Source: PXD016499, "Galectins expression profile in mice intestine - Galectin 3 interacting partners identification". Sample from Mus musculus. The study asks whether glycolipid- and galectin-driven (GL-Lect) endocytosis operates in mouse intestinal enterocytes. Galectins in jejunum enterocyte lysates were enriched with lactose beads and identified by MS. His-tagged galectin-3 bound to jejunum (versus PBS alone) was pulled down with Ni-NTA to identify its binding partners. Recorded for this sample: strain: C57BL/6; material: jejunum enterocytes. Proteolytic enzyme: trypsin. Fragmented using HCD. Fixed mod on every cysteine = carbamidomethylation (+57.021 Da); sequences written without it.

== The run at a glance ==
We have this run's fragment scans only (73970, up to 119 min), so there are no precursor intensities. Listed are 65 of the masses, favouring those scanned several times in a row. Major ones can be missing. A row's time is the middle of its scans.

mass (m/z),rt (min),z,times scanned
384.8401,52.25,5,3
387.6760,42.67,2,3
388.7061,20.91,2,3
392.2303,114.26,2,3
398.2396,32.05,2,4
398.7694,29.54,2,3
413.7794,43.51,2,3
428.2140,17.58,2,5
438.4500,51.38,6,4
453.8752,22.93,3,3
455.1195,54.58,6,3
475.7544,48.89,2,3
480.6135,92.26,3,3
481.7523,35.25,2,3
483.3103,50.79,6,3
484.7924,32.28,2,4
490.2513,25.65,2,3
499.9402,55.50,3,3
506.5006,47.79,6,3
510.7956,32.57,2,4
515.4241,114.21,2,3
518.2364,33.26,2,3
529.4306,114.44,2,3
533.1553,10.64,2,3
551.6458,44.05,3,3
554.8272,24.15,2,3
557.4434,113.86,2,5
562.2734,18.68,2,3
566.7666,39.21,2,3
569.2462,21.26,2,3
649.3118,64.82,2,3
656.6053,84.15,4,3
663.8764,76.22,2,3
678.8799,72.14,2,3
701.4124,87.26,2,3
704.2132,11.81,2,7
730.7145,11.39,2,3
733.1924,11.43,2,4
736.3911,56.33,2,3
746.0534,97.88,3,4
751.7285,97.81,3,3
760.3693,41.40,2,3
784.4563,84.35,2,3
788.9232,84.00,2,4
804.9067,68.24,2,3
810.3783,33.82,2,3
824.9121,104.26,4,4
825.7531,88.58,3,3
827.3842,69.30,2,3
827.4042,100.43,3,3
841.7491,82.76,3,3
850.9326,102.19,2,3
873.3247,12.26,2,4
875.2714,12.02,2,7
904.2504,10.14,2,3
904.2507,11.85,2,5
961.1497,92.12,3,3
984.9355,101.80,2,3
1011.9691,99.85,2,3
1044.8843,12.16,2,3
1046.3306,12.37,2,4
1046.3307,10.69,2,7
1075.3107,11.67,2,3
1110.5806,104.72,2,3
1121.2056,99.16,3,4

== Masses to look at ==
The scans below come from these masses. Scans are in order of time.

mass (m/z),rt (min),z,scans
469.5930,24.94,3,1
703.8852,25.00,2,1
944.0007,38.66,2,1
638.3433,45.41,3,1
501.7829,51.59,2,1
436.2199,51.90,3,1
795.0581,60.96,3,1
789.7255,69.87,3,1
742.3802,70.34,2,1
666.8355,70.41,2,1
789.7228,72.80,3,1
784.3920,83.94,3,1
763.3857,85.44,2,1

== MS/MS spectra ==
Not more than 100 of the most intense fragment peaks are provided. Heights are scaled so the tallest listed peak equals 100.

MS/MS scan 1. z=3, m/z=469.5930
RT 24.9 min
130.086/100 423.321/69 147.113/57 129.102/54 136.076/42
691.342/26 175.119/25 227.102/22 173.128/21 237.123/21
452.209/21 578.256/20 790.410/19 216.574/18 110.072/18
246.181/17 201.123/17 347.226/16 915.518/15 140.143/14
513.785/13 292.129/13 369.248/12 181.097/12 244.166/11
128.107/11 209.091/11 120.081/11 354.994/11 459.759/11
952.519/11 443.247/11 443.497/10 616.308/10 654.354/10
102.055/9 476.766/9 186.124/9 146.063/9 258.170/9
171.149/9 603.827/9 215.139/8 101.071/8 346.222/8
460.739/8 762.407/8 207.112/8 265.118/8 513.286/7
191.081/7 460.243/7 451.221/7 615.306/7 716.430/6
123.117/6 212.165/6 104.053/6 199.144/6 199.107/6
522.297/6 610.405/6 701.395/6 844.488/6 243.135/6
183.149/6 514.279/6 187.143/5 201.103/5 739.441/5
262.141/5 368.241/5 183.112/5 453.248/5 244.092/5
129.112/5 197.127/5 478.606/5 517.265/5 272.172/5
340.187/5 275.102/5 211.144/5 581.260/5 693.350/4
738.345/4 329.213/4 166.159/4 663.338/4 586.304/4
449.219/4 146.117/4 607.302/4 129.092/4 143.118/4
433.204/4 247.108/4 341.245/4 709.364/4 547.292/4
Possible sequences:
#1 VTYQAQQDKVVK (almost certain)
Assignments:
m/z 101.07: Q immonium
m/z 129.10: y1-H2O
m/z 130.09: y1-NH3
m/z 136.08: Y immonium
m/z 147.11: y1
m/z 173.13: y3++
m/z 183.11: b2-H2O
m/z 201.12: b2
m/z 246.18: y2
m/z 513.29: y9-H2O++
m/z 513.79: y9-NH3++
m/z 522.30: y9++
m/z 603.83: y10++
m/z 654.35: y11++
m/z 691.34: b6
m/z 716.43: y6
m/z 844.49: y7
m/z 915.52: y8

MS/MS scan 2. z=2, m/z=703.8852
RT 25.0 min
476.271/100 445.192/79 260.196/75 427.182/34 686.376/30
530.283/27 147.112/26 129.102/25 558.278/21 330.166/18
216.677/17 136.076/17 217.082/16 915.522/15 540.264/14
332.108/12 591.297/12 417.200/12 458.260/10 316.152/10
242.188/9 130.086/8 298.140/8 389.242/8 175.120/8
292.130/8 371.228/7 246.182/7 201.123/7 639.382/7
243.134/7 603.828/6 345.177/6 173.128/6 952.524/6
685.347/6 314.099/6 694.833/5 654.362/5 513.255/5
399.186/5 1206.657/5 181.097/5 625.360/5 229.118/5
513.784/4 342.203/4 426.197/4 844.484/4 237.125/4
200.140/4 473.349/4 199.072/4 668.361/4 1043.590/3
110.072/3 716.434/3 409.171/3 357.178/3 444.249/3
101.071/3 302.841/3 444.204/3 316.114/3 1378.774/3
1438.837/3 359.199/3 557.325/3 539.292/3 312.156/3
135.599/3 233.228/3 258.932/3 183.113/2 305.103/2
Same neutral mass as scan 1, at another charge and at about the same time. The peaks in common include scan 1's b2, y1, y2, y6, y7, y8, y10++ and y11++.
Possible sequences:
#1 VTYQAQQDKVVK (almost certain)
Assignments:
m/z 101.07: Q immonium
m/z 129.10: y1-H2O
m/z 130.09: y1-NH3
m/z 136.08: Y immonium
m/z 147.11: y1
m/z 173.13: a2
m/z 183.11: b2-H2O
m/z 201.12: b2
m/z 246.18: y2
m/z 458.26: y8++
m/z 473.35: y4
m/z 513.78: y9-NH3++
m/z 603.83: y10++
m/z 654.36: y11++
m/z 716.43: y6
m/z 844.48: y7
m/z 915.52: y8
m/z 1043.59: y9
m/z 1206.66: y10

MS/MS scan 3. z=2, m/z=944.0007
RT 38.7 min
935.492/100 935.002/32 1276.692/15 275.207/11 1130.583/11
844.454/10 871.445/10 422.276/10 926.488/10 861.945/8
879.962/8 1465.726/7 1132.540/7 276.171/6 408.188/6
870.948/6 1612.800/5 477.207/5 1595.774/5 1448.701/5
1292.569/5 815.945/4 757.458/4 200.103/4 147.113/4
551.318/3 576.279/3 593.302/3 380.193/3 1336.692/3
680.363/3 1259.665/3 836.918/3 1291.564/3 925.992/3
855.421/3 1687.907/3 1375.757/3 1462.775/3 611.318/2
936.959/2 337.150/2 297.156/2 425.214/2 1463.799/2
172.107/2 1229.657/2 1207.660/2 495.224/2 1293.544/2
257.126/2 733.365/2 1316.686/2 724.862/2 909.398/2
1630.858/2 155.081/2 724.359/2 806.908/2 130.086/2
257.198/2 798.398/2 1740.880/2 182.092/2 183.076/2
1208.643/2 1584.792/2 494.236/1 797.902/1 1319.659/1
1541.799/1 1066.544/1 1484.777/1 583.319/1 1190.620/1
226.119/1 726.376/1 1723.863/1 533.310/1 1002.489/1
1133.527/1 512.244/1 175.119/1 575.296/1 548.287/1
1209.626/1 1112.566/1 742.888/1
Possible sequences:
#1 QAGPASVPLRTEEEFKK (almost certain)
Assignments:
m/z 130.09: y1-NH3
m/z 147.11: y1
m/z 155.08: int GP
m/z 172.11: a2
m/z 182.09: b2-H2O
m/z 183.08: b2-NH3
m/z 200.10: b2
m/z 226.12: int AGP
m/z 257.13: b3
m/z 257.20: y2-H2O
m/z 275.21: y2
m/z 276.17: int FK
m/z 297.16: int AGPA
m/z 337.15: b4-NH3
m/z 408.19: b5-NH3
m/z 422.28: y3
m/z 425.21: b5
m/z 494.24: b6-H2O
m/z 495.22: b6-NH3
m/z 512.24: b6
m/z 533.31: y4-H2O
m/z 551.32: y4
m/z 583.32: a7
m/z 593.30: b7-H2O
m/z 611.32: b7
m/z 680.36: y5
m/z 724.36: b14-H2O++
m/z 724.86: b14-NH3++
m/z 726.38: int PLRTEE
m/z 733.37: b14++
m/z 797.90: b15-H2O++
m/z 798.40: b15-NH3++
m/z 806.91: b15++
m/z 815.95: y14++
m/z 844.45: y15++
m/z 861.95: b16-H2O++
m/z 870.95: b16++
m/z 871.45: y16-NH3++
m/z 879.96: y16++
m/z 935.00: precursor-H2O++
m/z 935.49: precursor-NH3++
m/z 1066.54: y8
m/z 1190.62: b12-NH3
m/z 1207.66: b12
m/z 1259.67: y10-NH3
m/z 1276.69: y10
m/z 1319.66: b13-NH3
m/z 1336.69: b13
m/z 1375.76: y11
m/z 1448.70: b14-NH3
m/z 1462.78: y12
m/z 1465.73: b14
m/z 1584.79: a15
m/z 1595.77: b15-NH3
m/z 1612.80: b15
m/z 1630.86: y14
m/z 1687.91: y15
m/z 1723.86: b16-NH3
m/z 1740.88: b16

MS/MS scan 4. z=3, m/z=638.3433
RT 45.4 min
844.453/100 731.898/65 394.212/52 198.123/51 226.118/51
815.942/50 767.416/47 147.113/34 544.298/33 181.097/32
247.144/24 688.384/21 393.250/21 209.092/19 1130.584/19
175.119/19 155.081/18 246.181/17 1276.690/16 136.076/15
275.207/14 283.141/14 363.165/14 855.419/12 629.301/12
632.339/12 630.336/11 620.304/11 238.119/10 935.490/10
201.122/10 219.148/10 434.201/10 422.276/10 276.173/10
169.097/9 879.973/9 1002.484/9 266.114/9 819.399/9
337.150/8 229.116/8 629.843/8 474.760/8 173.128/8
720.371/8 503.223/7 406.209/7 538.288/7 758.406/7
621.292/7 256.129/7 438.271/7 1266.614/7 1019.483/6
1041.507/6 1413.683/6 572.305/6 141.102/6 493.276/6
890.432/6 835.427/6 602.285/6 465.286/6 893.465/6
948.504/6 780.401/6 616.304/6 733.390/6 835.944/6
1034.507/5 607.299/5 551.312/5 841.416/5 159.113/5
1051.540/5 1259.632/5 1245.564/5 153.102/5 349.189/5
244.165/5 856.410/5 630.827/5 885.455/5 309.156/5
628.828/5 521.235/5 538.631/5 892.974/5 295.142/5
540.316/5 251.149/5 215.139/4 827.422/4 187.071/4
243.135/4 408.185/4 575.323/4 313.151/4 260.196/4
Relative to scan 3, the neutral mass is about 26.02 Da heavier. Recurring here: scan 3's y1, y2, y3, y10, y14++, y15++ and y16++. Shifted by that mass: that scan's b2 to 226.12, b3 to 283.14.
Possible sequences:
#1 [+26.0157]-QAGPASVPLRTEEEFKK (more likely than not)
Assignments:
m/z 141.10: int PA-CO
m/z 147.11: y1
m/z 155.08: b1
m/z 169.10: int PA
m/z 198.12: a2
m/z 209.09: b2-NH3
m/z 226.12: b2
m/z 238.12: int PAS-H2O
m/z 256.13: int PAS
m/z 266.11: b3-NH3
m/z 275.21: y2
m/z 276.17: int FK
m/z 283.14: b3
m/z 313.15: int GPAS
m/z 363.17: b4-NH3
m/z 422.28: y3
m/z 434.20: b5-NH3
m/z 521.24: b6-NH3
m/z 544.30: b11-NH3++
m/z 620.30: b7-NH3
m/z 629.84: y10-H2O++
m/z 630.34: y10-NH3++
m/z 632.34: precursor-H2O+++
m/z 688.38: y11++
m/z 731.90: y12++
m/z 758.41: y13-H2O++
m/z 767.42: y13++
m/z 815.94: y14++
m/z 835.94: y15-NH3++
m/z 844.45: y15++
m/z 879.97: y16++
m/z 1276.69: y10

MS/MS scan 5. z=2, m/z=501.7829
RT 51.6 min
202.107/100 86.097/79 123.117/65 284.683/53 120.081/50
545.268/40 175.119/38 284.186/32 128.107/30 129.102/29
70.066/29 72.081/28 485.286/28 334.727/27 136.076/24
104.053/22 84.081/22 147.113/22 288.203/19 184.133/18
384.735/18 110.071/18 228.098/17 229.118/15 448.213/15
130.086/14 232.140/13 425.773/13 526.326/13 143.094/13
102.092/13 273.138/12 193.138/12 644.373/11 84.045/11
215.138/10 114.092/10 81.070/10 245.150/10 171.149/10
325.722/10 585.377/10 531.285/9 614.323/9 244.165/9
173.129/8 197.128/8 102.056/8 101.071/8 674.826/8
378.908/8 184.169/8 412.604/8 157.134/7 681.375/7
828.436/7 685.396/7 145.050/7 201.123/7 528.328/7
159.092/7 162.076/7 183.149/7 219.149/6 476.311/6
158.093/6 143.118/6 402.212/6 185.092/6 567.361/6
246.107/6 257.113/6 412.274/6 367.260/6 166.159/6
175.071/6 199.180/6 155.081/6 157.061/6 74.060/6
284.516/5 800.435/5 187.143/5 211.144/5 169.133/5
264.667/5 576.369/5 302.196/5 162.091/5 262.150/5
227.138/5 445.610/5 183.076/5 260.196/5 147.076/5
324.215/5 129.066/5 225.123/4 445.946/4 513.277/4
Possible sequences:
#1 SSALLQDLR (almost certain)
Assignments:
m/z 84.05: Q-NH3 immonium
m/z 86.10: L/I immonium
m/z 101.07: Q immonium
m/z 147.08: a2
m/z 157.06: b2-H2O
m/z 158.09: y1-NH3
m/z 175.07: b2
m/z 175.12: y1
m/z 228.10: b3-H2O
m/z 246.11: b3
m/z 288.20: y2
m/z 513.28: y4-H2O
m/z 531.29: y4
m/z 644.37: y5
m/z 828.44: b8

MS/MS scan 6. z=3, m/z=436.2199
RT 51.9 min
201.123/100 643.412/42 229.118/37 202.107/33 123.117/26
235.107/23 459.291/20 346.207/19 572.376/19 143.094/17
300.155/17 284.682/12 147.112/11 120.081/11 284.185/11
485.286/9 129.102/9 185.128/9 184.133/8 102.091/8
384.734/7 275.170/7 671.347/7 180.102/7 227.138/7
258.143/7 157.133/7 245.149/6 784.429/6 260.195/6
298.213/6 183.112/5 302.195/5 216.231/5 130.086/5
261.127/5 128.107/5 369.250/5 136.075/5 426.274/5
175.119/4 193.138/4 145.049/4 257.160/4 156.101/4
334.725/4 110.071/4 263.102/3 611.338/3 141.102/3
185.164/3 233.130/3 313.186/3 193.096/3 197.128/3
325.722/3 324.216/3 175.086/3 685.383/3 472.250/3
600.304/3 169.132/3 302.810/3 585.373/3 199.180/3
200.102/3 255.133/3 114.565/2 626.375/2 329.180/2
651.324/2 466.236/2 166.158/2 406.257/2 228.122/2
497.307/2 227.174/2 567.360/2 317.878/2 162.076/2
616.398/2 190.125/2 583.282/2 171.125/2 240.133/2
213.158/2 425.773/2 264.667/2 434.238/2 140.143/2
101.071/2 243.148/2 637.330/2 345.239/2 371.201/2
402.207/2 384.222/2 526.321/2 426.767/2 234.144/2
Possible sequences:
#1 DFLM[+15.9949]LAQTHSK (highly likely)
Assignments:
m/z 101.07: Q immonium
m/z 110.07: H immonium
m/z 120.08: F immonium
m/z 129.10: y1-H2O
m/z 130.09: y1-NH3
m/z 147.11: y1
m/z 234.14: y2
m/z 235.11: a2
m/z 263.10: b2
m/z 371.20: y3
m/z 434.24: y8-CH4SO++
m/z 466.24: y8++
m/z 472.25: y4
m/z 583.28: y5-NH3
m/z 600.30: y5
m/z 671.35: y6
m/z 784.43: y7
Probable second peptide in the scan: DLAIIAQK [z=2] - b2 229.12, y2 275.17, b3 300.16, y3 346.21, y4 459.29, b5 526.32, y5 572.38, y6 643.41

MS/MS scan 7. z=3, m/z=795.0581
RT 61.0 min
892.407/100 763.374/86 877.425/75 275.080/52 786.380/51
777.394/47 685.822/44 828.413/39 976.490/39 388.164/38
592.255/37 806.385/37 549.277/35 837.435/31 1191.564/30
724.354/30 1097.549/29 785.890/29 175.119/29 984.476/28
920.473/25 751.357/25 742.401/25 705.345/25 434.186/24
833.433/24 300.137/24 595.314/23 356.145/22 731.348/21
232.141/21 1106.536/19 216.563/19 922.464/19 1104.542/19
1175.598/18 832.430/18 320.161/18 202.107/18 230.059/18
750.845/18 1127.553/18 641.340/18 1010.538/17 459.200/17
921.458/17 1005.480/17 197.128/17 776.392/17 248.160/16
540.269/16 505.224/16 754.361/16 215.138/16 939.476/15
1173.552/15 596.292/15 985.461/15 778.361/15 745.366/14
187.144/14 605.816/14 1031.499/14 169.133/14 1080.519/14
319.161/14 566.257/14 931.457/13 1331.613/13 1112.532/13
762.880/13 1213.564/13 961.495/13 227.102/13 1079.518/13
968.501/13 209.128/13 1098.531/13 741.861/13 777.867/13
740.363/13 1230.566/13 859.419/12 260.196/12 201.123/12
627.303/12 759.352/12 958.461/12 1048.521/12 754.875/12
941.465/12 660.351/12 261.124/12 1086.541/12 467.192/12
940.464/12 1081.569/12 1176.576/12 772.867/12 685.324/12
Possible sequences:
#1 CNLAGKPVVCATQM[+15.9949]LESM[+15.9949]ITK (highly likely)
Assignments:
m/z 248.16: y2
m/z 275.08: b2
m/z 388.16: b3
m/z 459.20: b4
m/z 595.31: y5
m/z 660.35: y6-CH4SO
m/z 724.35: y6
m/z 837.44: y7
m/z 920.47: y8-CH4SO
m/z 984.48: y8
m/z 1112.53: y9
m/z 1213.56: y10

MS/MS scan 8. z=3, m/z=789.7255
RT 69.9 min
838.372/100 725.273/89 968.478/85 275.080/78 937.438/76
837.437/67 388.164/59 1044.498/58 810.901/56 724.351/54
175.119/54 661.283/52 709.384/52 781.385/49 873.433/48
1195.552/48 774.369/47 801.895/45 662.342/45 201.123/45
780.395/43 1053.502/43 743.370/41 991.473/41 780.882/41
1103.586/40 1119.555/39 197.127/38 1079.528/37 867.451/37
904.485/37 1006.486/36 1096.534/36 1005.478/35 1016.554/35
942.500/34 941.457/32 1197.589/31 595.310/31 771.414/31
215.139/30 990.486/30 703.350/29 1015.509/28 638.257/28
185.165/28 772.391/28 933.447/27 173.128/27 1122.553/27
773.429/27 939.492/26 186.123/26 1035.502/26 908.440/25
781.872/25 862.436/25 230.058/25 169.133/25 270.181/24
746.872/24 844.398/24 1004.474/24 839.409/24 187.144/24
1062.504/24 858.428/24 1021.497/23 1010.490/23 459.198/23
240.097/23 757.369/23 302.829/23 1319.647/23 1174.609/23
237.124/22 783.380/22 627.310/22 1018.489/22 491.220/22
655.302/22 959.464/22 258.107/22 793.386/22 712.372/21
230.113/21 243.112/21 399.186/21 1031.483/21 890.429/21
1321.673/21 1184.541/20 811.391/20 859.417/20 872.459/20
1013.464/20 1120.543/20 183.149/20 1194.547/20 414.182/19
Relative to scan 7, this peptide measures about 16.00 Da lighter. Recurring here: scan 7's b2, b3, b4, y5, y6 and y7. Moved by the same mass: that scan's y8 to 968.48, y9 to 1096.53, y10 to 1197.59.
Possible sequences:
#1 CNLAGKPVVCATQMLESM[+15.9949]ITK (almost certain)
Assignments:
m/z 275.08: b2
m/z 388.16: b3
m/z 459.20: b4
m/z 595.31: y5
m/z 627.31: b12-H2O++
m/z 724.35: y6
m/z 837.44: y7
m/z 968.48: y8
m/z 990.49: y18++
m/z 1096.53: y9
m/z 1197.59: y10
Probable second peptide in the scan: SVREDGVFNISM[+15.9949]DNTCSLFR [z=3] - y1 175.12, b7 743.37, y6 783.38, b8 890.43, b9 1004.47

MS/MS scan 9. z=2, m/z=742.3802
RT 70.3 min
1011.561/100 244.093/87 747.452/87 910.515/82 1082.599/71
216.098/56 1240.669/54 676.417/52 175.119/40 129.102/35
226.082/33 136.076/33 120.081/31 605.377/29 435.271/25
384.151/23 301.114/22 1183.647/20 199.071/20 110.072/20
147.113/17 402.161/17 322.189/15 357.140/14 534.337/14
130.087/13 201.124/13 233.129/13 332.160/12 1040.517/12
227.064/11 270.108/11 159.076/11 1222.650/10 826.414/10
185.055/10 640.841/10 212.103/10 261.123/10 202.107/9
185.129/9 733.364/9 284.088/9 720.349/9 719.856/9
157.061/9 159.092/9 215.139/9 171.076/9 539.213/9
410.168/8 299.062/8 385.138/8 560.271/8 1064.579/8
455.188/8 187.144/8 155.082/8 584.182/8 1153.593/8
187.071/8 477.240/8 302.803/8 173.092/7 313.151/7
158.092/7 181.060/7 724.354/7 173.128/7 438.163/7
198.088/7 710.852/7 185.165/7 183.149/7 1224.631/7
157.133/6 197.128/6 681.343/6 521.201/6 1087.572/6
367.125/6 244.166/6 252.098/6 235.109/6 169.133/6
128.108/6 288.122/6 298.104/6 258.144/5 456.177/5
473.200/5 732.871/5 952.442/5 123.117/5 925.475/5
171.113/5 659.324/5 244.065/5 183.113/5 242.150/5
Possible sequences:
#1 NEGTATYAAAVLFR (almost certain)
Assignments:
m/z 120.08: F immonium
m/z 136.08: Y immonium
m/z 155.08: int TA-H2O
m/z 158.09: y1-NH3
m/z 159.08: int GT
m/z 171.11: int AV
m/z 173.09: int TA
m/z 175.12: y1
m/z 187.07: int EG
m/z 216.10: a2
m/z 226.08: b2-H2O
m/z 227.06: b2-NH3
m/z 235.11: int YA
m/z 242.15: int AAV
m/z 244.09: b2
m/z 284.09: b3-NH3
m/z 301.11: b3
m/z 322.19: y2
m/z 384.15: b4-H2O
m/z 385.14: b4-NH3
m/z 402.16: b4
m/z 435.27: y3
m/z 455.19: b5-H2O
m/z 456.18: b5-NH3
m/z 473.20: b5
m/z 534.34: y4
m/z 605.38: y5
m/z 676.42: y6
m/z 747.45: y7
m/z 910.52: y8
m/z 1011.56: y9
m/z 1064.58: y10-H2O
m/z 1082.60: y10
m/z 1183.65: y11
m/z 1222.65: y12-H2O
m/z 1240.67: y12

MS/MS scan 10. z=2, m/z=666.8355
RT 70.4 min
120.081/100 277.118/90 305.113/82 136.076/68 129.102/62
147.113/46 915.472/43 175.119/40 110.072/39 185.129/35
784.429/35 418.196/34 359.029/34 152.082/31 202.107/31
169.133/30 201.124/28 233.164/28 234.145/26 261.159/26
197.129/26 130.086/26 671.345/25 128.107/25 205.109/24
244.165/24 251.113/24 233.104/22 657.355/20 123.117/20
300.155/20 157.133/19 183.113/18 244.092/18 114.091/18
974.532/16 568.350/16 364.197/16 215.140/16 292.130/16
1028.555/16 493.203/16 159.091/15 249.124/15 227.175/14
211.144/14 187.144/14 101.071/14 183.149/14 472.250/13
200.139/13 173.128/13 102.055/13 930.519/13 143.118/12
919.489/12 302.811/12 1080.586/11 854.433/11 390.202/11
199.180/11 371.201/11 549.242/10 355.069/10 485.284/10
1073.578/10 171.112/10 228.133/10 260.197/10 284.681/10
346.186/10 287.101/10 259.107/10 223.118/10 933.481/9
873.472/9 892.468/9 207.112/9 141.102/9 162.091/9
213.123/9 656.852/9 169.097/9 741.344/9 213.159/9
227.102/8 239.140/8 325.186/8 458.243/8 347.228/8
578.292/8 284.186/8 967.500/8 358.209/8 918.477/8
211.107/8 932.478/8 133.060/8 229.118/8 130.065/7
Compared with scan 6, this peptide measures about 26.02 Da heavier. The peaks in common include scan 6's y1, y2, y3, y4, y6 and y7.
Possible sequences:
#1 [+42.0106]-DFLMLAQTHSK (more likely than not)
Assignments:
m/z 101.07: Q immonium
m/z 110.07: H immonium
m/z 120.08: F immonium
m/z 129.10: y1-H2O
m/z 130.09: y1-NH3
m/z 147.11: y1
m/z 234.15: y2
m/z 277.12: a2
m/z 287.10: b2-H2O
m/z 305.11: b2
m/z 371.20: y3
m/z 390.20: a3
m/z 418.20: b3
m/z 458.24: y8++
m/z 472.25: y4
m/z 549.24: b4
m/z 671.35: y6
m/z 784.43: y7
m/z 915.47: y8
m/z 1028.56: y9

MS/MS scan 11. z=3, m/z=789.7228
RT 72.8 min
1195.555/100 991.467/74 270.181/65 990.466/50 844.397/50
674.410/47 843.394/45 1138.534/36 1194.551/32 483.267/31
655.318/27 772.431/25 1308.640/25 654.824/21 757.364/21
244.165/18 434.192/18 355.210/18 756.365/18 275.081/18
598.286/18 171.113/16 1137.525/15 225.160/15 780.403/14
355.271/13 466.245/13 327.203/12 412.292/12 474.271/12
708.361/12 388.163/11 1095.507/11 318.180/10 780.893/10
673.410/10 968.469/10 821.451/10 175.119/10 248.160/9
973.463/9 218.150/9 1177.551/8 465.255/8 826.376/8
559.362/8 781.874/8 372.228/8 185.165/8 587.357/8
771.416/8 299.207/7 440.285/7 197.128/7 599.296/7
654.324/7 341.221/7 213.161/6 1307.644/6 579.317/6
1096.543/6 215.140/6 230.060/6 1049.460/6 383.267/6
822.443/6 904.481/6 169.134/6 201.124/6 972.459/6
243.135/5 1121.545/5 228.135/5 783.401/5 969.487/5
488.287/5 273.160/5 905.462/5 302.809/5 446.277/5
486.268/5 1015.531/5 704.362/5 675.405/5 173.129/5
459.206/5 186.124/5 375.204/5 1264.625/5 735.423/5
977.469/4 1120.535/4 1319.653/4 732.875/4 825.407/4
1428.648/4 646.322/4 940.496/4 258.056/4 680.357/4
The same precursor as scan 8, but 3 min later. A modification may sit on another residue here, which would move the fragments between the two sites. The peaks in common include scan 8's b2, b3, b4, y8 and y9.
Possible sequences:
#1 CNLAGKPVVCATQM[+15.9949]LESMITK (highly likely)
Assignments:
m/z 248.16: y2
m/z 258.06: b2-NH3
m/z 275.08: b2
m/z 388.16: b3
m/z 459.21: b4
m/z 474.27: y4-H2O
m/z 579.32: y5
m/z 599.30: y10++
m/z 708.36: y6
m/z 821.45: y7
m/z 822.44: b8-H2O
m/z 904.48: y8-CH4SO
m/z 968.47: y8
m/z 1096.54: y9
m/z 1428.65: y12
Probable second peptide in the scan: LGVLGFFSTGDQHAK [z=2] - b2 171.11, y2 218.15, b3 270.18, y3 355.21, b4 383.27, b5 440.29, y4 483.27, b6 587.36, y6 655.32, y7 756.37, y8 843.39, y9 990.47, y10 1137.53, y11 1194.55, y12 1307.64

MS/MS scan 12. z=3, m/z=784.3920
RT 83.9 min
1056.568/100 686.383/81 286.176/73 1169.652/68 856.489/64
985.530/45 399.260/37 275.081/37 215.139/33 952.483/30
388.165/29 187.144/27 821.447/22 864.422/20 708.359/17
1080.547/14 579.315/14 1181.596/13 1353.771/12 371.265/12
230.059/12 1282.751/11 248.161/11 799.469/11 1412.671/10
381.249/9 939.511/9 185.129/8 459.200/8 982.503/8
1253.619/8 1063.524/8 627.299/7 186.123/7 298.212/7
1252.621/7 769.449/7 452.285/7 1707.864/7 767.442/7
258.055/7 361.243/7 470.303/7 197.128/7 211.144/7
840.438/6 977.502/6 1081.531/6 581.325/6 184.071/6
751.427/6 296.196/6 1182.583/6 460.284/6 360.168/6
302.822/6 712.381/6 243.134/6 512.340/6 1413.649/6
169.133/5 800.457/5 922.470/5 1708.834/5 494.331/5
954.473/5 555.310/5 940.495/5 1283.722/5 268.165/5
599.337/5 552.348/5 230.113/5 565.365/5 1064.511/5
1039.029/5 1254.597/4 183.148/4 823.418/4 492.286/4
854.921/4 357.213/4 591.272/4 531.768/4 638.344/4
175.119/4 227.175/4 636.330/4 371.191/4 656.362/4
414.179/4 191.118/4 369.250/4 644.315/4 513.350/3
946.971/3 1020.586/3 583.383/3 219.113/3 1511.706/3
Compared with scan 11, this peptide measures about 15.99 Da lighter. Recurring here: scan 11's b2, b3, b4, y2, y5, y6 and y7. Moved by the same mass: that scan's y8 to 952.48, y9 to 1080.55, y12 to 1412.67.
Possible sequences:
#1 CNLAGKPVVCATQMLESMITK (almost certain)
Assignments:
m/z 248.16: y2
m/z 258.06: b2-NH3
m/z 275.08: b2
m/z 296.20: int PVV
m/z 360.17: a3
m/z 361.24: y3
m/z 371.19: b7++
m/z 388.17: b3
m/z 459.20: b4
m/z 492.29: y4
m/z 531.77: y9-H2O++
m/z 579.32: y5
m/z 627.30: b6-NH3
m/z 644.32: b6
m/z 708.36: y6
m/z 821.45: y7
m/z 823.42: b8-NH3
m/z 840.44: b8
m/z 922.47: b9-NH3
m/z 939.51: b9
m/z 946.97: y17++
m/z 952.48: y8
m/z 982.50: y18++
m/z 1039.03: y19++
m/z 1063.52: y9-NH3
m/z 1080.55: y9
m/z 1081.53: b10-H2O
m/z 1181.60: y10
m/z 1252.62: y11
m/z 1253.62: b12-H2O
m/z 1254.60: b12-NH3
m/z 1412.67: y12
m/z 1511.71: y13
m/z 1707.86: y15
Probable second peptide in the scan: TIAIIAEGIPEALTR [z=2] - y1 175.12, b2 215.14, b3 286.18, b4 399.26, y4 460.28, b5 512.34, b6 583.38, y6 686.38, b8 769.45, y7 799.47, y8 856.49, y9 985.53, y10 1056.57, y11 1169.65, y13 1353.77

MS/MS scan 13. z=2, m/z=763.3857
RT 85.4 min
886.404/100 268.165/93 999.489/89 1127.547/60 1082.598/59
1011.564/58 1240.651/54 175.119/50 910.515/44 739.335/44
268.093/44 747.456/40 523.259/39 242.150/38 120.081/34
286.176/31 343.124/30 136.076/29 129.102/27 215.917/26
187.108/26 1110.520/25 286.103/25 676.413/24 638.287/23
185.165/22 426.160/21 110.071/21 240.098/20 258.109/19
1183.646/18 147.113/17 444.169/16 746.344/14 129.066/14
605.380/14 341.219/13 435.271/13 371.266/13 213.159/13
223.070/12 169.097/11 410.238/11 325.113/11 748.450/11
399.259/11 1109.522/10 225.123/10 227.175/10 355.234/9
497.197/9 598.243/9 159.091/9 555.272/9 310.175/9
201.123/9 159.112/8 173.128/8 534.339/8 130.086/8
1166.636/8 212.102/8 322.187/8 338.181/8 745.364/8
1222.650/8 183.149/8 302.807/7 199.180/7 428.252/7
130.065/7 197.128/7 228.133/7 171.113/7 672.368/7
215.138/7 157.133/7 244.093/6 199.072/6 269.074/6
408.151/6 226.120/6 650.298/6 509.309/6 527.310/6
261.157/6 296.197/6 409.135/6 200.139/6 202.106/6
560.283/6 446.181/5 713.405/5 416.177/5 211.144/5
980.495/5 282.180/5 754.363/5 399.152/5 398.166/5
Relative to scan 9, the neutral mass is about 42.01 Da heavier. The peaks in common include scan 9's y4, y5, y6, y7, y8, y9, y10 and y11. Shifted by that mass: scan 9's b2 to 286.10, b3 to 343.12, b4 to 444.17.
Possible sequences:
#1 [+42.0106]-NEGTATYAAAVLFR (more likely than not)
Assignments:
m/z 120.08: F immonium
m/z 129.07: a1
m/z 136.08: Y immonium
m/z 175.12: y1
m/z 242.15: int AAV
m/z 258.11: a2
m/z 268.09: b2-H2O
m/z 269.07: b2-NH3
m/z 286.10: b2
m/z 322.19: y2
m/z 325.11: b3-H2O
m/z 343.12: b3
m/z 355.23: int AAVL
m/z 416.18: a4
m/z 426.16: b4-H2O
m/z 435.27: y3
m/z 444.17: b4
m/z 497.20: b5-H2O
m/z 534.34: y4
m/z 598.24: b6-H2O
m/z 605.38: y5
m/z 676.41: y6
m/z 747.46: y7
m/z 910.52: y8
m/z 1011.56: y9
m/z 1082.60: y10
m/z 1183.65: y11
m/z 1222.65: y12-H2O

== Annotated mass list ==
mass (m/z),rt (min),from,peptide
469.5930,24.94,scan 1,VTYQAQQDKVVK
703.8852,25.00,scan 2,VTYQAQQDKVVK
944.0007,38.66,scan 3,QAGPASVPLRTEEEFKK
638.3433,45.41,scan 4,[+26.0157]-QAGPASVPLRTEEEFKK (uncertain)
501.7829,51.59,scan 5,SSALLQDLR
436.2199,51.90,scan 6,DFLM[+15.9949]LAQTHSK
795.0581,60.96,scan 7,CNLAGKPVVCATQM[+15.9949]LESM[+15.9949]ITK
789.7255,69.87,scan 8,CNLAGKPVVCATQMLESM[+15.9949]ITK
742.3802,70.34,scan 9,NEGTATYAAAVLFR
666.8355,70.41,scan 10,[+42.0106]-DFLMLAQTHSK (uncertain)
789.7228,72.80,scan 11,CNLAGKPVVCATQM[+15.9949]LESMITK
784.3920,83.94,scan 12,CNLAGKPVVCATQMLESMITK
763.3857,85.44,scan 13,[+42.0106]-NEGTATYAAAVLFR (uncertain)